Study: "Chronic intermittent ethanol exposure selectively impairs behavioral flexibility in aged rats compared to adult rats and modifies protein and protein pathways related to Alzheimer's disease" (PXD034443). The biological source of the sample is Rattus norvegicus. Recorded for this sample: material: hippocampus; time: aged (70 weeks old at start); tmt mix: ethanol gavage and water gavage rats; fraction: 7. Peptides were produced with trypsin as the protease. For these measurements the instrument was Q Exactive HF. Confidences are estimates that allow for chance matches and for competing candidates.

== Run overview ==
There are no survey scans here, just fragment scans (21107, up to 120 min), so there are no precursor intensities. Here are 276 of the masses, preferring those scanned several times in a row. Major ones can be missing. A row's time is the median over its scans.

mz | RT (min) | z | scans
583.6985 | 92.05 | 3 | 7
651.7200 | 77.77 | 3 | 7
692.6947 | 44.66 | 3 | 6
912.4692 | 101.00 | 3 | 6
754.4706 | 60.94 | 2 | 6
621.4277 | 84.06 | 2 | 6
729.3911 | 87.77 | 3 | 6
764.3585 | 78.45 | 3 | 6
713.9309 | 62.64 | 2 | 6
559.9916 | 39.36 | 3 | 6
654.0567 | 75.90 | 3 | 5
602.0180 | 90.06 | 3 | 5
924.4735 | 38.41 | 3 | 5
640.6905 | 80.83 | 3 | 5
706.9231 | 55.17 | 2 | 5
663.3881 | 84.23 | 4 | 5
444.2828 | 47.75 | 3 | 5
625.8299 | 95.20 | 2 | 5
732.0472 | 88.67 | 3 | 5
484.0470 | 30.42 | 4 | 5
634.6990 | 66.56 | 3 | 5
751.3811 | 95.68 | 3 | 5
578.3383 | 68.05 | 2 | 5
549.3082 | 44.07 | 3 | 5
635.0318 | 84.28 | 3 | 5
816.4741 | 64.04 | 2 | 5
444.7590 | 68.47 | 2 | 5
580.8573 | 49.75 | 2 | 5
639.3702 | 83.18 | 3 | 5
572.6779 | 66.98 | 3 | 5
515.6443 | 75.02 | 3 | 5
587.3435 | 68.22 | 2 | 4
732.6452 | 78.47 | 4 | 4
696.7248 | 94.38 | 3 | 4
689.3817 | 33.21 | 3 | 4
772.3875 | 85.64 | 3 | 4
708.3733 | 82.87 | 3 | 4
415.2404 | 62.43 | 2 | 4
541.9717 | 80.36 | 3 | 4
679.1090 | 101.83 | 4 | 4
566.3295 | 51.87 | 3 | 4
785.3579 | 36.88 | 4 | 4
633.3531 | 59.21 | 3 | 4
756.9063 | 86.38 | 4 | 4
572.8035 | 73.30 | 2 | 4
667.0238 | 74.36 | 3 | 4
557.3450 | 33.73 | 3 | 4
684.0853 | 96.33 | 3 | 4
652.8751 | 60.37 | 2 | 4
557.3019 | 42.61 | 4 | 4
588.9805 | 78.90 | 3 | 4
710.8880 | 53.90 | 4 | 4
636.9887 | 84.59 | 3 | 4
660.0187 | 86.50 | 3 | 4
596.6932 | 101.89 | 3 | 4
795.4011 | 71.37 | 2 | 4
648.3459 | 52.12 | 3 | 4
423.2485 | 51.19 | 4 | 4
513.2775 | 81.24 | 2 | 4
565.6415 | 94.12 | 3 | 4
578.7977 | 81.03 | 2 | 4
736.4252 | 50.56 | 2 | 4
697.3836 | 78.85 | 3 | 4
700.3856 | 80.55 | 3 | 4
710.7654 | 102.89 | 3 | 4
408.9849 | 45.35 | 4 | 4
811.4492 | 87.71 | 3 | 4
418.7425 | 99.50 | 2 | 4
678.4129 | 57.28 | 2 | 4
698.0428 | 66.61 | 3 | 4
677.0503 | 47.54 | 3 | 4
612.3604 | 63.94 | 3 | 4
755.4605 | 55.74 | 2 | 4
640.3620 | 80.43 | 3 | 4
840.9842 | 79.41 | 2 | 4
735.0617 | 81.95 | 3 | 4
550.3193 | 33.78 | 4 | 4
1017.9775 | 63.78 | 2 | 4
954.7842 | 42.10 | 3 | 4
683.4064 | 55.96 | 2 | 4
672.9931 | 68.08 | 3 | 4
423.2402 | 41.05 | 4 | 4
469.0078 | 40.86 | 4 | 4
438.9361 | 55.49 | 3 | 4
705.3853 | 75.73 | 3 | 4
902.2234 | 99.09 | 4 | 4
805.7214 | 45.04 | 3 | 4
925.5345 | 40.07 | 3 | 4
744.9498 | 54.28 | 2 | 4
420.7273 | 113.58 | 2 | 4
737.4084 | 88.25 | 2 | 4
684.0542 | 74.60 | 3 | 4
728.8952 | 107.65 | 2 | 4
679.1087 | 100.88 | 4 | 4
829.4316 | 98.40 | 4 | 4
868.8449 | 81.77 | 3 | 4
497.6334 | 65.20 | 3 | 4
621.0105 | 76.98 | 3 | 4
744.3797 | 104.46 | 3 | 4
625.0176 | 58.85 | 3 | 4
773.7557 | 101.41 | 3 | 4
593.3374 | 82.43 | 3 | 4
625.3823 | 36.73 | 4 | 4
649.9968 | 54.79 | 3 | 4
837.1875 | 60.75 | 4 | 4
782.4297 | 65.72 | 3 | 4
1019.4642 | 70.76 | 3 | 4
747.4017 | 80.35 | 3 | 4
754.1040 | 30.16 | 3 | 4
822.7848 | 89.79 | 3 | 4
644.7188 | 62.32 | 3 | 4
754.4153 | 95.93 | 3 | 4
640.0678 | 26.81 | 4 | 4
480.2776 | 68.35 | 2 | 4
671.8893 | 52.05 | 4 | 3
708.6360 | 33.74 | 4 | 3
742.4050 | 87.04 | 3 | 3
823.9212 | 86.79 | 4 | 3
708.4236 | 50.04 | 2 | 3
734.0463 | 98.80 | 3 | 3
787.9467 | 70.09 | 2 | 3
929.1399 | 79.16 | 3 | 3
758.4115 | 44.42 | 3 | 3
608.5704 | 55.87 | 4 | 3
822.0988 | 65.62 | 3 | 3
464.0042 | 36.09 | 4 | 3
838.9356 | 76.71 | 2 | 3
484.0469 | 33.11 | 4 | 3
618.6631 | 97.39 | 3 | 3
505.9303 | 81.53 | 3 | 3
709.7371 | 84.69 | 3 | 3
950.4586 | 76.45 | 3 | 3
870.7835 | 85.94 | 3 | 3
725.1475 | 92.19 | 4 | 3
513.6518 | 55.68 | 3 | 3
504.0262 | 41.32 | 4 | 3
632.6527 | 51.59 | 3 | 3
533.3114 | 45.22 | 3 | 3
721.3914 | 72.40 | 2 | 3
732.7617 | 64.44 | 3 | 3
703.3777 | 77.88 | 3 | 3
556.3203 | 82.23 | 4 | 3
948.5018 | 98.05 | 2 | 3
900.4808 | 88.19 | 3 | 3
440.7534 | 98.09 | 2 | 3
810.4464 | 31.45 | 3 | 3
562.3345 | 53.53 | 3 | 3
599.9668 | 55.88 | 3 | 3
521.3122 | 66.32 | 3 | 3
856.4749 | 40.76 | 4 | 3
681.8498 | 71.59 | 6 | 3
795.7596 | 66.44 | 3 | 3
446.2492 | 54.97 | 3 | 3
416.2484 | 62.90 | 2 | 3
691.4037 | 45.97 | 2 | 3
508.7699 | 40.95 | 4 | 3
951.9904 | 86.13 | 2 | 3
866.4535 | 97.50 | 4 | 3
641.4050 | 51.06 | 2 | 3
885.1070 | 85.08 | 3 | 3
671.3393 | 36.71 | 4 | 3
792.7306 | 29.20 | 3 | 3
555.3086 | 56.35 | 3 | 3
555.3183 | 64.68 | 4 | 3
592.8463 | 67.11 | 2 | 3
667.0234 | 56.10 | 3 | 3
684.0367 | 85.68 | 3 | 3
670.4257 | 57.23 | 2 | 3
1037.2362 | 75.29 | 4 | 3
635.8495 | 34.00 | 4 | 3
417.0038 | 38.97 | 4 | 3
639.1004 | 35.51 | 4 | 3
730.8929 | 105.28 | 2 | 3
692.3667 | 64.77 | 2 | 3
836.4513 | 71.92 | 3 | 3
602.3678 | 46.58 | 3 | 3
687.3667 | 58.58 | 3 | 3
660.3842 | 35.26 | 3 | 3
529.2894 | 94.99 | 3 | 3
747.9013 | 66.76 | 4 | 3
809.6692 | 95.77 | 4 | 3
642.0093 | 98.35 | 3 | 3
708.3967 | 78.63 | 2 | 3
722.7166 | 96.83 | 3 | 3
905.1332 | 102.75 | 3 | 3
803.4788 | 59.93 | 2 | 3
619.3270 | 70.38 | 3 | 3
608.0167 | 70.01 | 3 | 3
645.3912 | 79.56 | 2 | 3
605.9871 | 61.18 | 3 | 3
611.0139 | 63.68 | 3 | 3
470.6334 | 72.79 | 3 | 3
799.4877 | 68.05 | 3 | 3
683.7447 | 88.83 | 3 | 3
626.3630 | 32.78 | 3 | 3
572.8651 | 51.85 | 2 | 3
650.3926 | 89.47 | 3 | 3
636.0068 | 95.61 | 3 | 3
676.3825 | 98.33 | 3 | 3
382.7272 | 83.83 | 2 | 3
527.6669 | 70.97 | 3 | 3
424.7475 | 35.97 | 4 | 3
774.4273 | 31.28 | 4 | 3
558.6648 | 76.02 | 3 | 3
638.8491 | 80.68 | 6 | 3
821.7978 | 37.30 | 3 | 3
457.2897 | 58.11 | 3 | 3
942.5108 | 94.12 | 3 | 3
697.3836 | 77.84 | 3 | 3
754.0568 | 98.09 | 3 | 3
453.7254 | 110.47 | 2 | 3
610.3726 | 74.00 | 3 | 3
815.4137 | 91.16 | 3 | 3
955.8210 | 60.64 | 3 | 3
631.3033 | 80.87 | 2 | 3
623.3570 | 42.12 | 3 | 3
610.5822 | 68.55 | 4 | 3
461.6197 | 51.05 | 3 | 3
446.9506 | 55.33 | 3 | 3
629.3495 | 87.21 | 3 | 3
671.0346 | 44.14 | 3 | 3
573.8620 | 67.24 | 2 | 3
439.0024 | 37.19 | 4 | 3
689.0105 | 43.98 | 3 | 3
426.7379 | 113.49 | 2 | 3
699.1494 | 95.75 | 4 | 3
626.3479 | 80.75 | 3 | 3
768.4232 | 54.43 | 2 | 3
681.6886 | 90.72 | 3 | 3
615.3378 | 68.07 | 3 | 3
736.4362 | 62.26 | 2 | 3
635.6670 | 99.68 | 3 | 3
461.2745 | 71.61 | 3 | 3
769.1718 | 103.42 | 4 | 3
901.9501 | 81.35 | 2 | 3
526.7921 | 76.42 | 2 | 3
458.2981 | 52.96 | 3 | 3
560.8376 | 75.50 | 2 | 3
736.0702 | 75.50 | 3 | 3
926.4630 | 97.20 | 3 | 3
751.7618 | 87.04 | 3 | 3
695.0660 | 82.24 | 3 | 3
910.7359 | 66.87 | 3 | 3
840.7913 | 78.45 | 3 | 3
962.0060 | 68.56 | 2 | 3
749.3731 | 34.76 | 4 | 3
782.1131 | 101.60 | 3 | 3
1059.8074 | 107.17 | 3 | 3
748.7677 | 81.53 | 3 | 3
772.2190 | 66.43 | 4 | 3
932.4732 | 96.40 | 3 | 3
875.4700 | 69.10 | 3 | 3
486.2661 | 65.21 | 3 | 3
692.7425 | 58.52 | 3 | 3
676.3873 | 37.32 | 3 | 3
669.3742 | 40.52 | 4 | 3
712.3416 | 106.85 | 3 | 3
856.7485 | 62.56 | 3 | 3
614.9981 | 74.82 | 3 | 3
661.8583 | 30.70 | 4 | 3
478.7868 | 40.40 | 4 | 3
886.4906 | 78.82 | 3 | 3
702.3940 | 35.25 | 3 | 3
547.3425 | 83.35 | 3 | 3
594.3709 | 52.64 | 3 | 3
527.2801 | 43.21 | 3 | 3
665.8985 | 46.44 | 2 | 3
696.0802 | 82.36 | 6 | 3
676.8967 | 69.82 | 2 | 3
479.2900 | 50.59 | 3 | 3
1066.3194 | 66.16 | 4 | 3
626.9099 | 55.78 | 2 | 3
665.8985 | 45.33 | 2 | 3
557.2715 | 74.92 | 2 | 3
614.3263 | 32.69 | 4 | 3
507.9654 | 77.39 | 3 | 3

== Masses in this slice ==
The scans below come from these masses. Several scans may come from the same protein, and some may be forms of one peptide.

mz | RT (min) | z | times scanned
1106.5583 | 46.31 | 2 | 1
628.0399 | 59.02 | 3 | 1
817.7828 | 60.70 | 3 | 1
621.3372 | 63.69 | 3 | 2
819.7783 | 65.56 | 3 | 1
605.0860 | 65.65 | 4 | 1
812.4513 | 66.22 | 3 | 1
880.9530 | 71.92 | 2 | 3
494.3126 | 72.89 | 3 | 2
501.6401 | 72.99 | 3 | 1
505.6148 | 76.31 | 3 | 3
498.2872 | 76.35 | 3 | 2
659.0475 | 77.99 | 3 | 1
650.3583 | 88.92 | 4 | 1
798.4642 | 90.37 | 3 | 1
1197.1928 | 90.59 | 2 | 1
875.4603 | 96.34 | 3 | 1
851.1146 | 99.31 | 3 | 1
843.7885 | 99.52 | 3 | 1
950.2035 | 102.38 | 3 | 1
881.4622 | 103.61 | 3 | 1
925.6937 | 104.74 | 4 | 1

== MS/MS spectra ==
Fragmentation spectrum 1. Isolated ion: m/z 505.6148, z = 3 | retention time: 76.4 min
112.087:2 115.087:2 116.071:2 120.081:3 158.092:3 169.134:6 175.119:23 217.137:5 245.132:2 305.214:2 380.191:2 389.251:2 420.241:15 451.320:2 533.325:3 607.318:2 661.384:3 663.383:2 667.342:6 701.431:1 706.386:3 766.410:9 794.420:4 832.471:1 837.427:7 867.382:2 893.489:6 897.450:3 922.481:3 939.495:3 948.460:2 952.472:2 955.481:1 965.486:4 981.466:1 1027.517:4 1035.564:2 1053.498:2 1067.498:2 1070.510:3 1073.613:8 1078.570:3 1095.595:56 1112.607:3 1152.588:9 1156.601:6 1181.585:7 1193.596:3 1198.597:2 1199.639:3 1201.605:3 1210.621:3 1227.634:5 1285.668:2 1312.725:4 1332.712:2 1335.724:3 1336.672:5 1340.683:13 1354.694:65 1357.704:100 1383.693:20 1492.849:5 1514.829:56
Candidates, best first: no reliable match

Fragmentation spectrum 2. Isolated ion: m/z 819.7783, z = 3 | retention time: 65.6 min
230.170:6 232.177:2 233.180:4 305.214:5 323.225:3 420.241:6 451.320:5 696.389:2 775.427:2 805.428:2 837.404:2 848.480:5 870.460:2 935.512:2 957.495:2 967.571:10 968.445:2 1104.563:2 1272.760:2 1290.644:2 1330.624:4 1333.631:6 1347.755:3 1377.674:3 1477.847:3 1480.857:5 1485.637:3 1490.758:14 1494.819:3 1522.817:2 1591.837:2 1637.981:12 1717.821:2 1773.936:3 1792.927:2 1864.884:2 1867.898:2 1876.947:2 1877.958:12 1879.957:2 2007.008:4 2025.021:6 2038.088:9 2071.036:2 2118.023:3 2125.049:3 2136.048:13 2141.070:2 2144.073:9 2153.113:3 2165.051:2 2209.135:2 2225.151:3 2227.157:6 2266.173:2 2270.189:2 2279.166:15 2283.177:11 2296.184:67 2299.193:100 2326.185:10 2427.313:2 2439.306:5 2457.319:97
Candidates, best first: unidentified

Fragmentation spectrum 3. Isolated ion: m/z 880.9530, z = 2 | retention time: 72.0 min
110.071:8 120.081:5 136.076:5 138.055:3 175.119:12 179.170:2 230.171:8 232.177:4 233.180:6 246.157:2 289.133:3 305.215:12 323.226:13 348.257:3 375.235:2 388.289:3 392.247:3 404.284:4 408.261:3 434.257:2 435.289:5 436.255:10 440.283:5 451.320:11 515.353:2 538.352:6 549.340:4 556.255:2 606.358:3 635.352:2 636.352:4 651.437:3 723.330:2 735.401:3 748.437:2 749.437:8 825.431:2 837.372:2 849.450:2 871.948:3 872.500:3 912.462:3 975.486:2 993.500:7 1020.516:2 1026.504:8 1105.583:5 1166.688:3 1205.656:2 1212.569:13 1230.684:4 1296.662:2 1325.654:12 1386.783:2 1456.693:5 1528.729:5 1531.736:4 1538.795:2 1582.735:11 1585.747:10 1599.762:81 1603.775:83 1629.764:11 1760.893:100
Candidates, best first: {"(+304.21)-MIGENSGLVSYMR": "99%"}
From: RCG25289 (Epm2aip1, A6I3J2)
Assignments:
110.071 8 ?
120.081 5 ?
136.076 5 immonium Y
138.055 3 ?
175.119 12 y1
179.170 2 ?
230.171 8 ?
232.177 4 ?
233.180 6 ?
246.157 2 ?
289.133 3 y2-NH3
305.215 12 whole tag
323.226 13 ?
348.257 3 ?
375.235 2 ?
388.289 3 ?
392.247 3 ?
404.284 4 ?
408.261 3 a1
434.257 2 ?
435.289 5 ?
436.255 10 b1
440.283 5 ?
451.320 11 ?
515.353 2 ?
538.352 6 ?
549.340 4 b2
556.255 2 y4
606.358 3 b3
635.352 2 ?
636.352 4 ?
651.437 3 ?
723.330 2 ?
735.401 3 b4
748.437 2 ?
749.437 8 ?
825.431 2 y7
837.372 2 ?
849.450 2 b5
871.948 3 p-H2O 2+
872.500 3 ?
912.462 3 y8
975.486 2 b7-H2O
993.500 7 b7
1020.516 2 ?
1026.504 8 y9
1105.583 5 ?
1166.688 3 ?
1205.656 2 b9
1212.569 13 y11
1230.684 4 ?
1296.662 2 ?
1325.654 12 y12
1386.783 2 ?
1456.693 5 ?
1528.729 5 ?
1531.736 4 ?
1538.795 2 ?
1582.735 11 ?
1585.747 10 ?
1599.762 81 ?
1603.775 83 ?
1629.764 11 ?
1760.893 100 p

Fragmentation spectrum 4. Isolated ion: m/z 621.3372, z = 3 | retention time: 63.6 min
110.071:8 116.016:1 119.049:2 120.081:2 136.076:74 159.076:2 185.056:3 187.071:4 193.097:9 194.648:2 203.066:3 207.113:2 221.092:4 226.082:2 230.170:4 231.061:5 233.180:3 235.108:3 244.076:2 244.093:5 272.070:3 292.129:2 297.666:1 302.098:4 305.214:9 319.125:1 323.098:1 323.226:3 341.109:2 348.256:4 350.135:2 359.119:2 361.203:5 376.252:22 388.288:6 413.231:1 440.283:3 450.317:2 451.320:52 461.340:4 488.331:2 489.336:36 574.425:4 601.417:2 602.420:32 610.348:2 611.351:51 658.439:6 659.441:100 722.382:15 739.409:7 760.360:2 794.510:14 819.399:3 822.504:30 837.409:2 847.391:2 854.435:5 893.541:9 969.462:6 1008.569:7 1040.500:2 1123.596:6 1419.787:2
Candidates, best first: {"(+304.21)-ALLGYADDQC(+57.02)K(+304.21)": "99%"}
From: Glyoxalase domain-containing protein 4 (Glod4, Q5I0D1)
Assignments:
110.071 8 ?
116.016 1 ?
119.049 2 ?
120.081 2 ?
136.076 74 immonium Y
159.076 2 internal-AD-CO
185.056 3 ?
187.071 4 internal-AD
193.097 9 internal-GY-CO
194.648 2 ?
203.066 3 internal-DD-CO
207.113 2 internal-YA-CO
221.092 4 internal-GY
226.082 2 ?
230.170 4 ?
231.061 5 internal-DD
233.180 3 ?
235.108 3 internal-YA
244.076 2 ?
244.093 5 internal-DQ
272.070 3 ?
292.129 2 internal-GYA
297.666 1 y2-NH3 2+
302.098 4 internal-ADD
305.214 9 whole tag
319.125 1 ?
323.098 1 ?
323.226 3 ?
341.109 2 ?
348.256 4 a1
350.135 2 internal-YAD
359.119 2 internal-DDQ
361.203 5 ?
376.252 22 b1
388.288 6 ?
413.231 1 ?
440.283 3 ?
450.317 2 ?
451.320 52 y1
461.340 4 a2
488.331 2 ?
489.336 36 b2
574.425 4 a3
601.417 2 ?
602.420 32 b3
610.348 2 ?
611.351 51 y2
658.439 6 ?
659.441 100 b4
722.382 15 y3-NH3
739.409 7 y3
760.360 2 ?
794.510 14 a5
819.399 3 ?
822.504 30 b5
837.409 2 y4-NH3
847.391 2 ?
854.435 5 y4
893.541 9 b6
969.462 6 y5
1008.569 7 b7
1040.500 2 y6
1123.596 6 b8
1419.787 2 ?

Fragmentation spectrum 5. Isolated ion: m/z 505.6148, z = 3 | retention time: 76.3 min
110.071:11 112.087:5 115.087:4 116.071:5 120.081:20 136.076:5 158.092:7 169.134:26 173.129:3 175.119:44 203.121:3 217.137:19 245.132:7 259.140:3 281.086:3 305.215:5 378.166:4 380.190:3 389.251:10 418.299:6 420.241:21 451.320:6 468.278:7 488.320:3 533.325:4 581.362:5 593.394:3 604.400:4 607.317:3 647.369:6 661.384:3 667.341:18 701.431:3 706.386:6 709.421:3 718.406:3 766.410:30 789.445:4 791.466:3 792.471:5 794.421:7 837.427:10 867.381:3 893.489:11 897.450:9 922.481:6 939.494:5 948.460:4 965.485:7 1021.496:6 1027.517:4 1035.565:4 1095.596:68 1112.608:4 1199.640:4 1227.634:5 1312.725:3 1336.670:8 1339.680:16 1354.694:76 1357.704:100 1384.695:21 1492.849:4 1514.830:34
Candidates, best first: no reliable match

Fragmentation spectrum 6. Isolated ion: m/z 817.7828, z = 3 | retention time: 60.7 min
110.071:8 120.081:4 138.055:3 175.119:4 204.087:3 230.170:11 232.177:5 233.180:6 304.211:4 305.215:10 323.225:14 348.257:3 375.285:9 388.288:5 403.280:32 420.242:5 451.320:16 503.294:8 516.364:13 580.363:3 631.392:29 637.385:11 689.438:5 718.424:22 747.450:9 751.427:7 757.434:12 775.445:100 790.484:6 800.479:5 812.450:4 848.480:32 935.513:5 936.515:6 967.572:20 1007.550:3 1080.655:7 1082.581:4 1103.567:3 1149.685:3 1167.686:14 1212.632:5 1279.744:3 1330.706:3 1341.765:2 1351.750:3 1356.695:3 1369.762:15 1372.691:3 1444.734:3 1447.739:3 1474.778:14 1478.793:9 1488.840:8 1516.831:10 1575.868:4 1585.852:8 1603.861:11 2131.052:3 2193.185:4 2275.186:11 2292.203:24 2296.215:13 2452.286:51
Candidates, best first: {"(+304.21)-DK(+304.21)DISW(+15.99)FSPNGEK(+304.21)": "90%"}
From: Neural cell adhesion molecule 1 (Ncam1, P13596)
Assignments:
110.071 8 ?
120.081 4 immonium F
138.055 3 ?
175.119 4 ?
204.087 3 ?
230.170 11 ?
232.177 5 ?
233.180 6 ?
304.211 4 ?
305.215 10 whole tag
323.225 14 ?
348.257 3 ?
375.285 9 ?
388.288 5 ?
403.280 32 ?
420.242 5 b1
451.320 16 y1
503.294 8 ?
516.364 13 ?
580.363 3 y2
631.392 29 ?
637.385 11 y3
689.438 5 ?
718.424 22 ?
747.450 9 ?
751.427 7 y4
757.434 12 ?
775.445 100 ?
790.484 6 ?
800.479 5 ?
812.450 4 ?
848.480 32 y5
935.513 5 y6
936.515 6 ?
967.572 20 b3
1007.550 3 y12-H2O 2+
1080.655 7 b4
1082.581 4 y7
1103.567 3 ?
1149.685 3 b5-H2O
1167.686 14 b5
1212.632 5 ?
1279.744 3 ?
1330.706 3 ?
1341.765 2 a6
1351.750 3 b6-H2O
1356.695 3 ?
1369.762 15 b6
1372.691 3 ?
1444.734 3 ?
1447.739 3 ?
1474.778 14 ?
1478.793 9 ?
1488.840 8 a7
1516.831 10 b7
1575.868 4 a8
1585.852 8 b8-H2O
1603.861 11 b8
2131.052 3 ?
2193.185 4 ?
2275.186 11 ?
2292.203 24 ?
2296.215 13 ?
2452.286 51 ?

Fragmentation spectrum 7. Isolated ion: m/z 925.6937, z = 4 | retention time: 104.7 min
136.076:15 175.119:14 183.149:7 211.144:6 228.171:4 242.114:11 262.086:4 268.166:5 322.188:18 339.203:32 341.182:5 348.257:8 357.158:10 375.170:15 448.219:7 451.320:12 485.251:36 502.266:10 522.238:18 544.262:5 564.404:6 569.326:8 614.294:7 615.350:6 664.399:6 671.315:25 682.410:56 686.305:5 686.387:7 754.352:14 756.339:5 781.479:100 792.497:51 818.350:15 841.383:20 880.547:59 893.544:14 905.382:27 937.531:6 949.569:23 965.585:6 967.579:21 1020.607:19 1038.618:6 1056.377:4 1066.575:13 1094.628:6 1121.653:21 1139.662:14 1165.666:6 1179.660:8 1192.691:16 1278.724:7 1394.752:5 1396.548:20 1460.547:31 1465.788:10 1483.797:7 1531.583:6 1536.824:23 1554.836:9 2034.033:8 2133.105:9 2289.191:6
Candidates, best first: {"(+304.21)-YTIVVSATASDAAPLQYLAPYSGC(+47.98)SM(+15.99)GEYFR": "90%"}
From: ATP synthase F(1) complex subunit alpha, mitochondrial (Atp5f1a, P15999)
Assignments:
136.076 15 immonium Y
175.119 14 y1
183.149 7 internal-PL-CO
211.144 6 internal-PL
228.171 4 ?
242.114 11 ?
262.086 4 ?
268.166 5 ?
322.188 18 y2
339.203 32 internal-PLQ
341.182 5 ?
348.257 8 ?
357.158 10 ?
375.170 15 ?
448.219 7 ?
451.320 12 ?
485.251 36 y3
502.266 10 internal-PLQY
522.238 18 ?
544.262 5 ?
564.404 6 ?
569.326 8 b2
614.294 7 y4
615.350 6 internal-PLQYL
664.399 6 b3-H2O
671.315 25 y5
682.410 56 b3
686.305 5 ?
686.387 7 internal-PLQYLA
754.352 14 y6-CH4SO
756.339 5 ?
781.479 100 b4
792.497 51 ?
818.350 15 y6
841.383 20 y7-CH4SO
880.547 59 b5
893.544 14 ?
905.382 27 y7
937.531 6 ?
949.569 23 b6-H2O
965.585 6 ?
967.579 21 b6
1020.607 19 b7-H2O
1038.618 6 b7
1056.377 4 y8
1066.575 13 ?
1094.628 6 ?
1121.653 21 b8-H2O
1139.662 14 b8
1165.666 6 ?
1179.660 8 ?
1192.691 16 b9-H2O
1278.724 7 ?
1394.752 5 b11-H2O
1396.548 20 y12-CH4SO
1460.547 31 y12
1465.788 10 b12-H2O
1483.797 7 b12
1531.583 6 y13
1536.824 23 b13-H2O
1554.836 9 b13
2034.033 8 ?
2133.105 9 ?
2289.191 6 ?

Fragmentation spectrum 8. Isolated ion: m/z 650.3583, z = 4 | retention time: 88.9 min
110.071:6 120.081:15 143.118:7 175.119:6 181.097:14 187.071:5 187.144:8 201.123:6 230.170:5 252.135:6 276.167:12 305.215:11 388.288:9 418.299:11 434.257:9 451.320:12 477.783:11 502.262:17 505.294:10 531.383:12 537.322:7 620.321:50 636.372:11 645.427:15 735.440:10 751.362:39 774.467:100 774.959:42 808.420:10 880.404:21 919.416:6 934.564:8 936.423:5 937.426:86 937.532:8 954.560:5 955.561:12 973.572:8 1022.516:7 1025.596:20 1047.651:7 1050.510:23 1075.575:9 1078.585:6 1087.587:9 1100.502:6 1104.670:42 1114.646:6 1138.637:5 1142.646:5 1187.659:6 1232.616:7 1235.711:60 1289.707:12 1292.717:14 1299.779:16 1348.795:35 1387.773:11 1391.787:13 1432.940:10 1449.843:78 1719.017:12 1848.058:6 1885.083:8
Candidates, best first: {"(+304.21)-EAN(+0.98)MEGIVTIMGLK(+304.21)PETR": "99%"}
From: Neural cell adhesion molecule 1 (Ncam1, P13596)
Assignments:
110.071 6 ?
120.081 15 ?
143.118 7 ?
175.119 6 y1
181.097 14 ?
187.071 5 internal-AN(+0.98)
187.144 8 ?
201.123 6 internal-VT
230.170 5 ?
252.135 6 ?
276.167 12 y2
305.215 11 whole tag
388.288 9 ?
418.299 11 ?
434.257 9 b1
451.320 12 ?
477.783 11 ?
502.262 17 y4
505.294 10 b2
531.383 12 ?
537.322 7 ?
620.321 50 b3
636.372 11 ?
645.427 15 ?
735.440 10 ?
751.362 39 b4
774.467 100 ?
774.959 42 y11 2+
808.420 10 ?
880.404 21 b5
919.416 6 b6-H2O
934.564 8 y5
936.423 5 ?
937.426 86 b6
937.532 8 ?
954.560 5 ?
955.561 12 ?
973.572 8 ?
1022.516 7 a7
1025.596 20 ?
1047.651 7 y6
1050.510 23 b7
1075.575 9 ?
1078.585 6 ?
1087.587 9 ?
1100.502 6 ?
1104.670 42 y7
1114.646 6 ?
1138.637 5 ?
1142.646 5 ?
1187.659 6 ?
1232.616 7 b9-H2O
1235.711 60 y8
1289.707 12 ?
1292.717 14 ?
1299.779 16 ?
1348.795 35 y9
1387.773 11 ?
1391.787 13 ?
1432.940 10 ?
1449.843 78 y10
1719.017 12 y13
1848.058 6 y14
1885.083 8 ?

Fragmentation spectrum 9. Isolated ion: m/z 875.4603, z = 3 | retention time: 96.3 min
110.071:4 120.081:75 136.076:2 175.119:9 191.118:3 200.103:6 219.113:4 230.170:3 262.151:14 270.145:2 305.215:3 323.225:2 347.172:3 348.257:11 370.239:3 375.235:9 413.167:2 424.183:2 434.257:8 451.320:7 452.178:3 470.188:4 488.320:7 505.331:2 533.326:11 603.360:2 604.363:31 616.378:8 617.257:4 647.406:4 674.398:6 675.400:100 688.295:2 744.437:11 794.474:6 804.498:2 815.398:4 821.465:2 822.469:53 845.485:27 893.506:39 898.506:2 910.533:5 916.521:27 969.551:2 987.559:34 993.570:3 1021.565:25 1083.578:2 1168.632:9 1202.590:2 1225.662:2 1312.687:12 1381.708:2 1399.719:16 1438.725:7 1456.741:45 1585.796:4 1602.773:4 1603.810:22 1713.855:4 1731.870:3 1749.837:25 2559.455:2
Candidates, best first: {"(+304.21)-EVAAFAQFGSD(-18.01)LDAATQQLLSR": "45%", "(+304.21)-EVAAFAQFGSDLD(-18.01)AATQQLLSR": "45%"}
From: ATP synthase F(1) complex subunit alpha, mitochondrial (Atp5f1a, P15999)
Assignments (best match):
110.071 4 ?
120.081 75 immonium F
136.076 2 ?
175.119 9 y1
191.118 3 internal-AF-CO
200.103 6 internal-AQ
219.113 4 internal-AF
230.170 3 ?
262.151 14 y2
270.145 2 ?
305.215 3 whole tag
323.225 2 ?
347.172 3 internal-FAQ
348.257 11 ?
370.239 3 ?
375.235 9 y3
413.167 2 internal-SD(-18.01)LD
424.183 2 ?
434.257 8 b1
451.320 7 ?
452.178 3 ?
470.188 4 ?
488.320 7 y4
505.331 2 a2
533.326 11 b2
603.360 2 ?
604.363 31 b3
616.378 8 y5
617.257 4 ?
647.406 4 a4
674.398 6 ?
675.400 100 b4
688.295 2 ?
744.437 11 y6
794.474 6 a5
804.498 2 ?
815.398 4 ?
821.465 2 ?
822.469 53 b5
845.485 27 y7
893.506 39 b6
898.506 2 y8-H2O
910.533 5 ?
916.521 27 y8
969.551 2 y9-H2O
987.559 34 y9
993.570 3 a7
1021.565 25 b7
1083.578 2 ?
1168.632 9 b8
1202.590 2 ?
1225.662 2 b9
1312.687 12 b10
1381.708 2 y13-H2O
1399.719 16 y13
1438.725 7 y14-H2O
1456.741 45 y14
1585.796 4 y15-H2O
1602.773 4 ?
1603.810 22 y15
1713.855 4 y16-H2O
1731.870 3 y16
1749.837 25 ?
2559.455 2 ?

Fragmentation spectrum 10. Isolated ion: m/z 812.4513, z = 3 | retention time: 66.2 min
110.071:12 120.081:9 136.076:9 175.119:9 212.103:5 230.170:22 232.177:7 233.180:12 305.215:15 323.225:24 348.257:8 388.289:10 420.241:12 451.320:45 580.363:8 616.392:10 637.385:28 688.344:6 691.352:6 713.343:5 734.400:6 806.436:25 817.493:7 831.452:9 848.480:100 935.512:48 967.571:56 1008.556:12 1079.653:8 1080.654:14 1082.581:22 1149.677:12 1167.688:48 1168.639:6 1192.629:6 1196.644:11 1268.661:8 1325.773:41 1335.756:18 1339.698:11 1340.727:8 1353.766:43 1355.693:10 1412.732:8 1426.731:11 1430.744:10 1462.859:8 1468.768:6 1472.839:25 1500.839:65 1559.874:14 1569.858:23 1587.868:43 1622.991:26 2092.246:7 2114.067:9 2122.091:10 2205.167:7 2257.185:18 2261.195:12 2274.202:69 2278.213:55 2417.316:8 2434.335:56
Against scan 6, this peptide measures about 15.99 Da lighter. Shared peaks include that scan's b4, b5, y1, y2, y3, y5, y6 and y7. Shifted by that mass: that scan's b6 to 1353.766, b7 to 1500.839, b8 to 1587.868.
Candidates, best first: {"(+304.21)-DK(+304.21)DISWFSPNGEK(+304.21)": "99%"}
From: Neural cell adhesion molecule 1 (Ncam1, P13596)
Assignments:
110.071 12 ?
120.081 9 immonium F
136.076 9 ?
175.119 9 ?
212.103 5 internal-PN
230.170 22 ?
232.177 7 ?
233.180 12 ?
305.215 15 whole tag
323.225 24 ?
348.257 8 ?
388.289 10 ?
420.241 12 b1
451.320 45 y1
580.363 8 y2
616.392 10 ?
637.385 28 y3
688.344 6 ?
691.352 6 ?
713.343 5 ?
734.400 6 y4-NH3
806.436 25 ?
817.493 7 ?
831.452 9 y5-NH3
848.480 100 y5
935.512 48 y6
967.571 56 b3
1008.556 12 y12 2+
1079.653 8 ?
1080.654 14 b4
1082.581 22 y7
1149.677 12 b5-H2O
1167.688 48 b5
1168.639 6 ?
1192.629 6 ?
1196.644 11 ?
1268.661 8 y8
1325.773 41 a6
1335.756 18 b6-H2O
1339.698 11 ?
1340.727 8 ?
1353.766 43 b6
1355.693 10 y9
1412.732 8 ?
1426.731 11 ?
1430.744 10 ?
1462.859 8 ?
1468.768 6 y10
1472.839 25 a7
1500.839 65 b7
1559.874 14 a8
1569.858 23 b8-H2O
1587.868 43 b8
1622.991 26 ?
2092.246 7 ?
2114.067 9 ?
2122.091 10 ?
2205.167 7 ?
2257.185 18 ?
2261.195 12 ?
2274.202 69 ?
2278.213 55 ?
2417.316 8 ?
2434.335 56 ?

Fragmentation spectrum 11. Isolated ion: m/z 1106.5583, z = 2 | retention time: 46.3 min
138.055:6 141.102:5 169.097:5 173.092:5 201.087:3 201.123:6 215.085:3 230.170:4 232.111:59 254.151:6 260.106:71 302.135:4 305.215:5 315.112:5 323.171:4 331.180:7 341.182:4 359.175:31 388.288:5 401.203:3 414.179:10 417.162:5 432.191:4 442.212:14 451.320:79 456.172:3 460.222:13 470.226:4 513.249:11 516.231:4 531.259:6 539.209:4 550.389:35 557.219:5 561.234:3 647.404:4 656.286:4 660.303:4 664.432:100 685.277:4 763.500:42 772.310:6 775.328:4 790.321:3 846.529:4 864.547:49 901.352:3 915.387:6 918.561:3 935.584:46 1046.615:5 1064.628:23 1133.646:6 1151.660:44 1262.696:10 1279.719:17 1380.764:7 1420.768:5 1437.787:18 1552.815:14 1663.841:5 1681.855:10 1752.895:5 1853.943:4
Candidates, best first: {"C(+57.02)VVTAEDGTQSEATVNVK(+304.21)": "99%"}
From: Neural cell adhesion molecule 1 (Ncam1, P13596)
Assignments:
138.055 6 ?
141.102 5 ?
169.097 5 ?
173.092 5 internal-TA
201.087 3 internal-AE
201.123 6 internal-VT
215.085 3 ?
230.170 4 ?
232.111 59 a2
254.151 6 ?
260.106 71 b2
302.135 4 internal-TAE
305.215 5 whole tag
315.112 5 ?
323.171 4 ?
331.180 7 a3
341.182 4 ?
359.175 31 b3
388.288 5 ?
401.203 3 internal-VTAE
414.179 10 ?
417.162 5 internal-TAED
432.191 4 ?
442.212 14 b4-H2O
451.320 79 y1
456.172 3 ?
460.222 13 b4
470.226 4 ?
513.249 11 b5-H2O
516.231 4 ?
531.259 6 b5
539.209 4 ?
550.389 35 y2
557.219 5 ?
561.234 3 ?
647.404 4 y3-NH3
656.286 4 ?
660.303 4 b6
664.432 100 y3
685.277 4 ?
763.500 42 y4
772.310 6 ?
775.328 4 b7
790.321 3 ?
846.529 4 ?
864.547 49 y5
901.352 3 ?
915.387 6 b9-H2O
918.561 3 y6-NH3
935.584 46 y6
1046.615 5 y7-H2O
1064.628 23 y7
1133.646 6 y8-H2O
1151.660 44 y8
1262.696 10 y9-NH3
1279.719 17 y9
1380.764 7 y10
1420.768 5 y11-NH3
1437.787 18 y11
1552.815 14 y12
1663.841 5 y13-H2O
1681.855 10 y13
1752.895 5 y14
1853.943 4 y15

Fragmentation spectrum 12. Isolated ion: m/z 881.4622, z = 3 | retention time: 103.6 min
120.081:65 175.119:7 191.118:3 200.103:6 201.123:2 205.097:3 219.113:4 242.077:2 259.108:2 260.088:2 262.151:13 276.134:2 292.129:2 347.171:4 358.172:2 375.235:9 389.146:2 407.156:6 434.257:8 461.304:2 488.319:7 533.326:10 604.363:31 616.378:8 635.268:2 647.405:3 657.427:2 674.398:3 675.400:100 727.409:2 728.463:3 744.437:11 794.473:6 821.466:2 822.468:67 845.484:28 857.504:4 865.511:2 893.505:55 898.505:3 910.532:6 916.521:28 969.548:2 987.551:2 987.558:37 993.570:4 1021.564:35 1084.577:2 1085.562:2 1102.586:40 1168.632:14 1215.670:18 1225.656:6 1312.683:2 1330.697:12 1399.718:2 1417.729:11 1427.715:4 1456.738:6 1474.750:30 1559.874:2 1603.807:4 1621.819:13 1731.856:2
Candidates, best first: {"(+304.21)-EVAAFAQFGSDLDAATQQLLSR": "99%"}
From: ATP synthase F(1) complex subunit alpha, mitochondrial (Atp5f1a, P15999)
Assignments:
120.081 65 immonium F
175.119 7 y1
191.118 3 internal-AF-CO
200.103 6 internal-AQ
201.123 2 internal-LS
205.097 3 internal-FG
219.113 4 internal-AF
242.077 2 internal-GSD-H2O
259.108 2 ?
260.088 2 internal-GSD
262.151 13 y2
276.134 2 internal-QF
292.129 2 internal-FGS
347.171 4 internal-FAQ
358.172 2 internal-TQQ
375.235 9 y3
389.146 2 ?
407.156 6 internal-FGSD
434.257 8 b1
461.304 2 ?
488.319 7 y4
533.326 10 b2
604.363 31 b3
616.378 8 y5
635.268 2 ?
647.405 3 a4
657.427 2 ?
674.398 3 ?
675.400 100 b4
727.409 2 y6-NH3
728.463 3 ?
744.437 11 y6
794.473 6 a5
821.466 2 ?
822.468 67 b5
845.484 28 y7
857.504 4 ?
865.511 2 a6
893.505 55 b6
898.505 3 y8-H2O
910.532 6 ?
916.521 28 y8
969.548 2 y9-H2O
987.551 2 ?
987.558 37 y9
993.570 4 a7
1021.564 35 b7
1084.577 2 y10-H2O
1085.562 2 y10-NH3
1102.586 40 y10
1168.632 14 b8
1215.670 18 y11
1225.656 6 b9
1312.683 2 b10
1330.697 12 y12
1399.718 2 y13-H2O
1417.729 11 y13
1427.715 4 b11
1456.738 6 y14-H2O
1474.750 30 y14
1559.874 2 ?
1603.807 4 y15-H2O
1621.819 13 y15
1731.856 2 y16-H2O

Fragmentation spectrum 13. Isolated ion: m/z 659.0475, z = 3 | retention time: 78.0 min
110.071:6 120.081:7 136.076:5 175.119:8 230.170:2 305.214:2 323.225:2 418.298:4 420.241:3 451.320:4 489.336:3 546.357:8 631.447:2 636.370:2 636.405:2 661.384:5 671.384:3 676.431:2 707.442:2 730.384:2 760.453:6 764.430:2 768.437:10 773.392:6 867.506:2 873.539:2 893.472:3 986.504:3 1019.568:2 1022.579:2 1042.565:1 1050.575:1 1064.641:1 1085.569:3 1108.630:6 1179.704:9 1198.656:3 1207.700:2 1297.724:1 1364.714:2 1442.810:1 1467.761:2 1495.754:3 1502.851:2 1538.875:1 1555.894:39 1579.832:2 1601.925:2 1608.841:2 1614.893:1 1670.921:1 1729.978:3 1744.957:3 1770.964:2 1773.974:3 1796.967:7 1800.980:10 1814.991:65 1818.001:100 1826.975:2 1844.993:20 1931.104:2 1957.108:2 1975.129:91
Candidates, best first: unassigned

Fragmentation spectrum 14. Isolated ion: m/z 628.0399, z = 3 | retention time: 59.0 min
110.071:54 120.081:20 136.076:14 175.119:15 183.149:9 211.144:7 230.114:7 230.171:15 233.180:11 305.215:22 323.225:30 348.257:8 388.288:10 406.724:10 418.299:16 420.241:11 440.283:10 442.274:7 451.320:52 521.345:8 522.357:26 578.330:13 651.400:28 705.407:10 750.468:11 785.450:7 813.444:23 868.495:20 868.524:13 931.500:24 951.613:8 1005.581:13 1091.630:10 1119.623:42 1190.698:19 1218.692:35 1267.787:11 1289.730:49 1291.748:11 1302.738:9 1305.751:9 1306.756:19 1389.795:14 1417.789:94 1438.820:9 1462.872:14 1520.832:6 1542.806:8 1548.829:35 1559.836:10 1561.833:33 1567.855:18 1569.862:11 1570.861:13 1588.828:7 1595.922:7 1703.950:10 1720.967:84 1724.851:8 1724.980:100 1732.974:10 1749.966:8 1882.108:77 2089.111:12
Candidates, best first: {"(+304.21)-DVK(+304.21)PENFLVGR": "70%"}
From: Casein kinase I isoform gamma-2 (Csnk1g2, Q62762), if the peptide is right
Assignments:
110.071 54 ?
120.081 20 immonium F
136.076 14 ?
175.119 15 y1
183.149 9 ?
211.144 7 ?
230.114 7 ?
230.171 15 ?
233.180 11 ?
305.215 22 whole tag
323.225 30 ?
348.257 8 ?
388.288 10 ?
406.724 10 ?
418.299 16 ?
420.241 11 b1
440.283 10 ?
442.274 7 ?
451.320 52 ?
521.345 8 ?
522.357 26 ?
578.330 13 ?
651.400 28 ?
705.407 10 y6
750.468 11 ?
785.450 7 ?
813.444 23 ?
868.495 20 ?
868.524 13 ?
931.500 24 y8
951.613 8 b3
1005.581 13 ?
1091.630 10 ?
1119.623 42 ?
1190.698 19 ?
1218.692 35 ?
1267.787 11 ?
1289.730 49 ?
1291.748 11 b6
1302.738 9 ?
1305.751 9 ?
1306.756 19 ?
1389.795 14 ?
1417.789 94 ?
1438.820 9 b7
1462.872 14 y10
1520.832 6 ?
1542.806 8 ?
1548.829 35 ?
1559.836 10 ?
1561.833 33 ?
1567.855 18 ?
1569.862 11 ?
1570.861 13 ?
1588.828 7 ?
1595.922 7 ?
1703.950 10 ?
1720.967 84 ?
1724.851 8 ?
1724.980 100 ?
1732.974 10 ?
1749.966 8 ?
1882.108 77 p
2089.111 12 ?

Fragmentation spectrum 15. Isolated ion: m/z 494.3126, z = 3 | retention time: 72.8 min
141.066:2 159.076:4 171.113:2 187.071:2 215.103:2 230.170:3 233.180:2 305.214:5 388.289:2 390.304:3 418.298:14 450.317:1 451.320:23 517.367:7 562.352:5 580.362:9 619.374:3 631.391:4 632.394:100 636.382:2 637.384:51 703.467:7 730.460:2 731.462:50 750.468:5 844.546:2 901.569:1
Candidates, best first: {"(+304.21)-IVDVIGEK(+304.21)": "99%"}
From: cAMP-dependent protein kinase type II-alpha regulatory subunit (Prkar2a, P12368)
Assignments:
141.066 2 ?
159.076 4 internal-GE-CO
171.113 2 internal-IG
187.071 2 internal-GE
215.103 2 internal-VD
230.170 3 ?
233.180 2 ?
305.214 5 whole tag
388.289 2 ?
390.304 3 a1
418.298 14 b1
450.317 1 ?
451.320 23 y1
517.367 7 b2
562.352 5 y2-H2O
580.362 9 y2
619.374 3 y3-H2O
631.391 4 ?
632.394 100 b3
636.382 2 ?
637.384 51 y3
703.467 7 a4
730.460 2 ?
731.462 50 b4
750.468 5 y4
844.546 2 b5
901.569 1 b6

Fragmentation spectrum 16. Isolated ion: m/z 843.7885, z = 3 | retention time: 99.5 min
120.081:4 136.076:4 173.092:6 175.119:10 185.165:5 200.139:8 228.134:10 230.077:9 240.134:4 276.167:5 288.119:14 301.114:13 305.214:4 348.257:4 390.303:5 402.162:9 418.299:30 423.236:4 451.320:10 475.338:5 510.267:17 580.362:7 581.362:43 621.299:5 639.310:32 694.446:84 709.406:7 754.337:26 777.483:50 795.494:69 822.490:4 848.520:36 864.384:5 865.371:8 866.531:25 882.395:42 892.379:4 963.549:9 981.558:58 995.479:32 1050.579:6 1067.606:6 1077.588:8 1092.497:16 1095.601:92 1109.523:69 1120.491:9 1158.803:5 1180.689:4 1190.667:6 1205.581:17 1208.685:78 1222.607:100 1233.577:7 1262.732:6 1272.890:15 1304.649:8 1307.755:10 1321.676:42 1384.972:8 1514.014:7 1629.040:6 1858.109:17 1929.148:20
Candidates, best first: {"(+304.21)-IYLTADNLVLNLQDESFTR": "99%"}
From: Prohibitin-2 (Phb2, Q5XIH7)
Assignments:
120.081 4 immonium F
136.076 4 immonium Y
173.092 6 internal-TA
175.119 10 y1
185.165 5 ?
200.139 8 internal-NL-CO
228.134 10 internal-NL
230.077 9 internal-DN
240.134 4 ?
276.167 5 y2
288.119 14 internal-TAD
301.114 13 internal-ADN
305.214 4 whole tag
348.257 4 ?
390.303 5 a1
402.162 9 internal-TADN
418.299 30 b1
423.236 4 y3
451.320 10 ?
475.338 5 ?
510.267 17 y4
580.362 7 ?
581.362 43 b2
621.299 5 y5-H2O
639.310 32 y5
694.446 84 b3
709.406 7 ?
754.337 26 y6
777.483 50 b4-H2O
795.494 69 b4
822.490 4 ?
848.520 36 b5-H2O
864.384 5 y7-H2O
865.371 8 y7-NH3
866.531 25 b5
882.395 42 y7
892.379 4 ?
963.549 9 b6-H2O
981.558 58 b6
995.479 32 y8
1050.579 6 ?
1067.606 6 a7
1077.588 8 b7-H2O
1092.497 16 y9-NH3
1095.601 92 b7
1109.523 69 y9
1120.491 9 ?
1158.803 5 ?
1180.689 4 a8
1190.667 6 b8-H2O
1205.581 17 y10-NH3
1208.685 78 b8
1222.607 100 y10
1233.577 7 ?
1262.732 6 ?
1272.890 15 ?
1304.649 8 y11-NH3
1307.755 10 b9
1321.676 42 y11
1384.972 8 ?
1514.014 7 ?
1629.040 6 ?
1858.109 17 ?
1929.148 20 ?

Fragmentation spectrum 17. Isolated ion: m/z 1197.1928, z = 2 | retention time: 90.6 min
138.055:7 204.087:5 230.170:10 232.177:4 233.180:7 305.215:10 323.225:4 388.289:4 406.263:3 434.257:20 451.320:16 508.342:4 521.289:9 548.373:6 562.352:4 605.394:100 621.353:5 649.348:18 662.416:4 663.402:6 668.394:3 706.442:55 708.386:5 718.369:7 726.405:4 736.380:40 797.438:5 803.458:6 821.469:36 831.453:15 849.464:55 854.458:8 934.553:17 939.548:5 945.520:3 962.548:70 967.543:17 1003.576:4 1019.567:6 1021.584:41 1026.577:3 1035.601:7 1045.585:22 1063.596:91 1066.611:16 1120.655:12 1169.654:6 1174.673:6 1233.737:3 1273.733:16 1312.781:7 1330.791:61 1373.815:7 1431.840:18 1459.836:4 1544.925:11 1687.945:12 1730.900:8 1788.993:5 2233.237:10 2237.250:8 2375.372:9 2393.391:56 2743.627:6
Candidates, best first: {"(+304.21)-ESQSILTPLVSLDTPGK(+304.21)": "99%"}
From: Glyoxalase domain-containing protein 4 (Glod4, Q5I0D1)
Assignments:
138.055 7 ?
204.087 5 ?
230.170 10 ?
232.177 4 ?
233.180 7 ?
305.215 10 whole tag
323.225 4 ?
388.289 4 ?
406.263 3 a1
434.257 20 b1
451.320 16 y1
508.342 4 y2
521.289 9 b2
548.373 6 ?
562.352 4 ?
605.394 100 y3
621.353 5 a3
649.348 18 b3
662.416 4 ?
663.402 6 ?
668.394 3 ?
706.442 55 y4
708.386 5 a4
718.369 7 b4-H2O
726.405 4 ?
736.380 40 b4
797.438 5 ?
803.458 6 y5-H2O
821.469 36 y5
831.453 15 b5-H2O
849.464 55 b5
854.458 8 ?
934.553 17 y6
939.548 5 ?
945.520 3 b6-NH3
962.548 70 b6
967.543 17 ?
1003.576 4 y7-H2O
1019.567 6 ?
1021.584 41 y7
1026.577 3 ?
1035.601 7 a7
1045.585 22 b7-H2O
1063.596 91 b7
1066.611 16 ?
1120.655 12 y8
1169.654 6 ?
1174.673 6 ?
1233.737 3 y9
1273.733 16 b9
1312.781 7 y10-H2O
1330.791 61 y10
1373.815 7 ?
1431.840 18 y11
1459.836 4 b11
1544.925 11 y12
1687.945 12 b13
1730.900 8 ?
1788.993 5 b14
2233.237 10 ?
2237.250 8 ?
2375.372 9 ?
2393.391 56 p
2743.627 6 ?

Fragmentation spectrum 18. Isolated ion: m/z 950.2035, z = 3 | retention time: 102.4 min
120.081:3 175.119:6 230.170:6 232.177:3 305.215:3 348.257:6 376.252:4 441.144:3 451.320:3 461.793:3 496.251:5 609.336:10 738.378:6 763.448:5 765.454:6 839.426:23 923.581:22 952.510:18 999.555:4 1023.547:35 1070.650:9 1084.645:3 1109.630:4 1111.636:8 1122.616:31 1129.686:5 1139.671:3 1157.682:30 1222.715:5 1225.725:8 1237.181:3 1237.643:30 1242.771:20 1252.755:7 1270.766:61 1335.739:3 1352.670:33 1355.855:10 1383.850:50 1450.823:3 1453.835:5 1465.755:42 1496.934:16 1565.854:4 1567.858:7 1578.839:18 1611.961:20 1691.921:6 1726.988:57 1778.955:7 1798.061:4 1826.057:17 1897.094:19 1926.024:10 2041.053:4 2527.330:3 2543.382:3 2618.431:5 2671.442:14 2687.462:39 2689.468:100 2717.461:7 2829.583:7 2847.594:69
Candidates, best first: {"(+304.21)-AK(+304.21)DFSLILDDVAITELSFSR": "99%"}
From: Prohibitin-2 (Phb2, Q5XIH7)
Assignments:
120.081 3 immonium F
175.119 6 y1
230.170 6 ?
232.177 3 ?
305.215 3 whole tag
348.257 6 a1
376.252 4 b1
441.144 3 ?
451.320 3 ?
461.793 3 ?
496.251 5 y4
609.336 10 y5
738.378 6 y6
763.448 5 ?
765.454 6 ?
839.426 23 y7
923.581 22 b3
952.510 18 y8
999.555 4 ?
1023.547 35 y9
1070.650 9 b4
1084.645 3 ?
1109.630 4 ?
1111.636 8 b15-H2O 2+
1122.616 31 y10
1129.686 5 a5
1139.671 3 b5-H2O
1157.682 30 b5
1222.715 5 ?
1225.725 8 ?
1237.181 3 y19 2+
1237.643 30 y11
1242.771 20 a6
1252.755 7 b6-H2O
1270.766 61 b6
1335.739 3 ?
1352.670 33 y12
1355.855 10 a7
1383.850 50 b7
1450.823 3 ?
1453.835 5 ?
1465.755 42 y13
1496.934 16 b8
1565.854 4 ?
1567.858 7 ?
1578.839 18 y14
1611.961 20 b9
1691.921 6 y15
1726.988 57 b10
1778.955 7 y16
1798.061 4 a11
1826.057 17 b11
1897.094 19 b12
1926.024 10 y17
2041.053 4 y18
2527.330 3 ?
2543.382 3 ?
2618.431 5 ?
2671.442 14 ?
2687.462 39 ?
2689.468 100 ?
2717.461 7 ?
2829.583 7 ?
2847.594 69 ?

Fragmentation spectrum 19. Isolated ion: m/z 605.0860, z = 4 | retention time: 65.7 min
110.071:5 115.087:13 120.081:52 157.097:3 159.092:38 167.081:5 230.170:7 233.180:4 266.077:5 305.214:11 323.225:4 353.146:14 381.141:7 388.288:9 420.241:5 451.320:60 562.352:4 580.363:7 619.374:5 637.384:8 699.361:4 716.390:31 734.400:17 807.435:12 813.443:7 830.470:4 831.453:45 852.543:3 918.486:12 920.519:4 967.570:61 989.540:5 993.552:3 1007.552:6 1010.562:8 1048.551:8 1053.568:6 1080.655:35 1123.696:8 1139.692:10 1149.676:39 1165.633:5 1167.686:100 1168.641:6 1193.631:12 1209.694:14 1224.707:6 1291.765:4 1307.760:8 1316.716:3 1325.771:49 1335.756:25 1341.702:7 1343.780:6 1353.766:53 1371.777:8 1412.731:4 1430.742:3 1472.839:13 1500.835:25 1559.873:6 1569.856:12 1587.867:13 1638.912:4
Candidates, best first: not identified

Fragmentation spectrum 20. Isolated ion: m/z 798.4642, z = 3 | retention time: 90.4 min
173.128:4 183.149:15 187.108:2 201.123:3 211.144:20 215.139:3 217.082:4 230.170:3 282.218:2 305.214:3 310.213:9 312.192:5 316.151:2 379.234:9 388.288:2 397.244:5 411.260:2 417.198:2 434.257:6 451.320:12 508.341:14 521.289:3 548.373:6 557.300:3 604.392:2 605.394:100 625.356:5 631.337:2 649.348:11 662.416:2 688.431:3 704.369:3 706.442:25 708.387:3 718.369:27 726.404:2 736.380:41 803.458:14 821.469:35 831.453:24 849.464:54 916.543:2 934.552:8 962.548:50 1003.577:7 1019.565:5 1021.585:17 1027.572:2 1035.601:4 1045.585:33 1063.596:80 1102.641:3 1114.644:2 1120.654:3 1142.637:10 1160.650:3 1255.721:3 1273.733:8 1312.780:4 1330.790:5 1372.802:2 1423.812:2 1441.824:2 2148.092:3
Same neutral mass as scan 17, at another charge and at about the same time. Recurring here: that scan's y2, y3, y4, y5, y6, y7, y8 and y10.
Candidates, best first: {"(+304.21)-ESQSILTPLVSLDTPGK(+304.21)": "99%"}
From: Glyoxalase domain-containing protein 4 (Glod4, Q5I0D1)
Assignments:
173.128 4 internal-SI-CO
183.149 15 internal-PL-CO
187.108 2 internal-VS
201.123 3 internal-SI
211.144 20 internal-PL
215.139 3 internal-LT
217.082 4 internal-DT
230.170 3 ?
282.218 2 ?
305.214 3 whole tag
310.213 9 internal-PLV
312.192 5 internal-LTP
316.151 2 internal-SLD
379.234 9 ?
388.288 2 ?
397.244 5 internal-PLVS
411.260 2 internal-TPLV
417.198 2 internal-SLDT
434.257 6 b1
451.320 12 y1
508.341 14 y2
521.289 3 b2
548.373 6 ?
557.300 3 ?
604.392 2 ?
605.394 100 y3
625.356 5 internal-PLVSLD
631.337 2 b3-H2O
649.348 11 b3
662.416 2 ?
688.431 3 y4-H2O
704.369 3 ?
706.442 25 y4
708.387 3 a4
718.369 27 b4-H2O
726.404 2 ?
736.380 41 b4
803.458 14 y5-H2O
821.469 35 y5
831.453 24 b5-H2O
849.464 54 b5
916.543 2 y6-H2O
934.552 8 y6
962.548 50 b6
1003.577 7 y7-H2O
1019.565 5 ?
1021.585 17 y7
1027.572 2 ?
1035.601 4 a7
1045.585 33 b7-H2O
1063.596 80 b7
1102.641 3 y8-H2O
1114.644 2 ?
1120.654 3 y8
1142.637 10 b8-H2O
1160.650 3 b8
1255.721 3 b9-H2O
1273.733 8 b9
1312.780 4 y10-H2O
1330.790 5 y10
1372.802 2 b10
1423.812 2 ?
1441.824 2 b11-H2O
2148.092 3 ?

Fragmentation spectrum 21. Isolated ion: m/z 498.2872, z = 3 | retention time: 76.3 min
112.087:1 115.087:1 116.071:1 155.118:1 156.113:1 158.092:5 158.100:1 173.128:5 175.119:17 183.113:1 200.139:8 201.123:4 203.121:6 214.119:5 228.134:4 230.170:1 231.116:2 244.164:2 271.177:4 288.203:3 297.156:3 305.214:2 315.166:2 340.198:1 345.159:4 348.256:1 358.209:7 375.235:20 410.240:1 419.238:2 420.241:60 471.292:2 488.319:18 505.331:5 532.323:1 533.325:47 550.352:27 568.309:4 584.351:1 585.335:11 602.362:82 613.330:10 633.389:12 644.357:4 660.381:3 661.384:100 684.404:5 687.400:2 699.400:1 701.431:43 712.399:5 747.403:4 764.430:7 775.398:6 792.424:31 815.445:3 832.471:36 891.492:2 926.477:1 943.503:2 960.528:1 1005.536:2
Candidates, best first: {"(+304.21)-DLQMVNISLR": "99%"}
From: Prohibitin-2 (Phb2, Q5XIH7)
Assignments:
112.087 1 immonium R-NH3
115.087 1 ?
116.071 1 ?
155.118 1 ?
156.113 1 ?
158.092 5 y1-NH3
158.100 1 ?
173.128 5 internal-IS-CO
175.119 17 y1
183.113 1 internal-IS-H2O
200.139 8 internal-NI-CO
201.123 4 internal-IS
203.121 6 internal-MV-CO
214.119 5 internal-VN
228.134 4 internal-NI
230.170 1 ?
231.116 2 internal-MV
244.164 2 ?
271.177 4 y2-NH3
288.203 3 y2
297.156 3 internal-NIS-H2O
305.214 2 whole tag
315.166 2 internal-NIS
340.198 1 ?
345.159 4 internal-MVN
348.256 1 ?
358.209 7 y3-NH3
375.235 20 y3
410.240 1 ?
419.238 2 ?
420.241 60 b1
471.292 2 y4-NH3
488.319 18 y4
505.331 5 a2
532.323 1 ?
533.325 47 b2
550.352 27 ?
568.309 4 ?
584.351 1 y5-H2O
585.335 11 y5-NH3
602.362 82 y5
613.330 10 ?
633.389 12 a3
644.357 4 b3-NH3
660.381 3 ?
661.384 100 b3
684.404 5 y6-NH3
687.400 2 ?
699.400 1 ?
701.431 43 y6
712.399 5 ?
747.403 4 ?
764.430 7 a4
775.398 6 b4-NH3
792.424 31 b4
815.445 3 y7-NH3
832.471 36 y7
891.492 2 b5
926.477 1 ?
943.503 2 y8-NH3
960.528 1 y8
1005.536 2 b6

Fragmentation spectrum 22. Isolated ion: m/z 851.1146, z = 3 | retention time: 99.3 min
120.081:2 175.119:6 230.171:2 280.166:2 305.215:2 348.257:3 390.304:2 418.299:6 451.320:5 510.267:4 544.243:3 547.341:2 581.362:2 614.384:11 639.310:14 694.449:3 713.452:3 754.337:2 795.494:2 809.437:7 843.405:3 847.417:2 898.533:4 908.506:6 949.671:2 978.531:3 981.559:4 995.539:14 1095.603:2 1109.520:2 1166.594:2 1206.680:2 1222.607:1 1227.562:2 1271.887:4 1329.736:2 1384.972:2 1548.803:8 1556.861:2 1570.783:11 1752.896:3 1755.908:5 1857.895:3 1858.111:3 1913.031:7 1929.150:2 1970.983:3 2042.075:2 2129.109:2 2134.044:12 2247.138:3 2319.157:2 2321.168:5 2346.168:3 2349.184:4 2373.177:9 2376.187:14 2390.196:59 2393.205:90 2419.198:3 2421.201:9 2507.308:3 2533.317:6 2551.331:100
Candidates, best first: unassigned

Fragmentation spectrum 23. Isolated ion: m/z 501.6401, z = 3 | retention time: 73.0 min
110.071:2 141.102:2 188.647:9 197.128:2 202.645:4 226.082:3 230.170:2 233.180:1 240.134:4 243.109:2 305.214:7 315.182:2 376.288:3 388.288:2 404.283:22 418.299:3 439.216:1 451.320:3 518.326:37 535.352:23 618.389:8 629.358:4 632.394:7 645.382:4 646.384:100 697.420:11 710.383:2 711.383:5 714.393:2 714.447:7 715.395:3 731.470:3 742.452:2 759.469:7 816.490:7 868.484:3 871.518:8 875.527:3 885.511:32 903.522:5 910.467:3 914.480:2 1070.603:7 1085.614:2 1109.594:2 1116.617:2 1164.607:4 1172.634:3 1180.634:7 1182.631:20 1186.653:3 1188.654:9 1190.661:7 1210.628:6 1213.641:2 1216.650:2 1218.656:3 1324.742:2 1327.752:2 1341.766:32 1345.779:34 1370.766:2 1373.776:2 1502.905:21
Candidates, best first: {"(+304.21)-IVDVIGEK(+304.21) plus a sodium ion in place of a proton (+21.982 Da), site not determined": "30%"}
From: cAMP-dependent protein kinase type II-alpha regulatory subunit (Prkar2a, P12368), if the peptide is right
Assignments:
110.071 2 ?
141.102 2 ?
188.647 9 ?
197.128 2 ?
202.645 4 ?
226.082 3 ?
230.170 2 ?
233.180 1 ?
240.134 4 ?
243.109 2 ?
305.214 7 whole tag
315.182 2 ?
376.288 3 ?
388.288 2 ?
404.283 22 ?
418.299 3 b1
439.216 1 ?
451.320 3 y1
518.326 37 ?
535.352 23 ?
618.389 8 ?
629.358 4 ?
632.394 7 b3
645.382 4 ?
646.384 100 ?
697.420 11 ?
710.383 2 ?
711.383 5 ?
714.393 2 ?
714.447 7 ?
715.395 3 ?
731.470 3 ?
742.452 2 ?
759.469 7 ?
816.490 7 ?
868.484 3 ?
871.518 8 y5
875.527 3 ?
885.511 32 ?
903.522 5 ?
910.467 3 ?
914.480 2 ?
1070.603 7 ?
1085.614 2 y7
1109.594 2 ?
1116.617 2 ?
1164.607 4 ?
1172.634 3 ?
1180.634 7 ?
1182.631 20 ?
1186.653 3 ?
1188.654 9 ?
1190.661 7 ?
1210.628 6 ?
1213.641 2 ?
1216.650 2 ?
1218.656 3 ?
1324.742 2 ?
1327.752 2 ?
1341.766 32 ?
1345.779 34 ?
1370.766 2 ?
1373.776 2 ?
1502.905 21 p

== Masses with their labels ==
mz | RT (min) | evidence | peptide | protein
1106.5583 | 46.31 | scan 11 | C(+57.02)VVTAEDGTQSEATVNVK(+304.21) | Ncam1
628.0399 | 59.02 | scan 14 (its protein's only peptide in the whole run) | (+304.21)-DVK(+304.21)PENFLVGR (uncertain) | Csnk1g2, if the peptide is right (rests on one peptide)
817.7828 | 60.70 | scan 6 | (+304.21)-DK(+304.21)DISW(+15.99)FSPNGEK(+304.21) | Ncam1
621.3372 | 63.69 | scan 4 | (+304.21)-ALLGYADDQC(+57.02)K(+304.21) | Glod4
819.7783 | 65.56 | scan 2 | unknown | -
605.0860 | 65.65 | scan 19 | unknown | -
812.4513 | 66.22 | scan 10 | (+304.21)-DK(+304.21)DISWFSPNGEK(+304.21) | Ncam1
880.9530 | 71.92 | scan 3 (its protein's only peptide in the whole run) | (+304.21)-MIGENSGLVSYMR | Epm2aip1 (rests on one peptide)
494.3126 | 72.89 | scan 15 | (+304.21)-IVDVIGEK(+304.21) | Prkar2a
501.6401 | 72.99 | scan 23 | (+304.21)-IVDVIGEK(+304.21), carrying a sodium ion in place of a proton (+21.982 Da) at an undetermined site (only a guess) | Prkar2a, if the peptide is right
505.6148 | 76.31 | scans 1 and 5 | unknown | -
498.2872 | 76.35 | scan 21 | (+304.21)-DLQMVNISLR | Phb2
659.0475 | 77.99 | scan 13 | unknown | -
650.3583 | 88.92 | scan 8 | (+304.21)-EAN(+0.98)MEGIVTIMGLK(+304.21)PETR | Ncam1
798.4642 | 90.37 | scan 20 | (+304.21)-ESQSILTPLVSLDTPGK(+304.21) | Glod4
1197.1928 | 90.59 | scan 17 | (+304.21)-ESQSILTPLVSLDTPGK(+304.21) | Glod4
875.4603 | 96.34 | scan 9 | (+304.21)-EVAAFAQFGSD(-18.01)LDAATQQLLSR (site uncertain) | Atp5f1a
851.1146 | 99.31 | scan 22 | unknown | -
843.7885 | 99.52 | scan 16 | (+304.21)-IYLTADNLVLNLQDESFTR | Phb2
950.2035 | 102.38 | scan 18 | (+304.21)-AK(+304.21)DFSLILDDVAITELSFSR | Phb2
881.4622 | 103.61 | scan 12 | (+304.21)-EVAAFAQFGSDLDAATQQLLSR | Atp5f1a
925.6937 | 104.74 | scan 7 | (+304.21)-YTIVVSATASDAAPLQYLAPYSGC(+47.98)SM(+15.99)GEYFR | Atp5f1a

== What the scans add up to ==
- Scans 4, 17 and 20: 2 peptides of Glyoxalase domain-containing protein 4 (Glod4, Q5I0D1). These scans cover residues 173-183 and 221-237 of its 298 residues.
- Scans 6, 8, 10 and 11: 3 peptides of Neural cell adhesion molecule 1 (Ncam1, P13596). These scans cover residues 49-61, 96-113 and 565-582 of its 858 residues.
- Scans 7, 9 and 12: 2 peptides of ATP synthase F(1) complex subunit alpha, mitochondrial (Atp5f1a, P15999). These scans cover residues 271-301 and 442-463 of its 553 residues.
- Scans 16, 18 and 21: 3 peptides of Prohibitin-2 (Phb2, Q5XIH7). These scans cover residues 98-107, 172-191 and 271-289 of its 299 residues.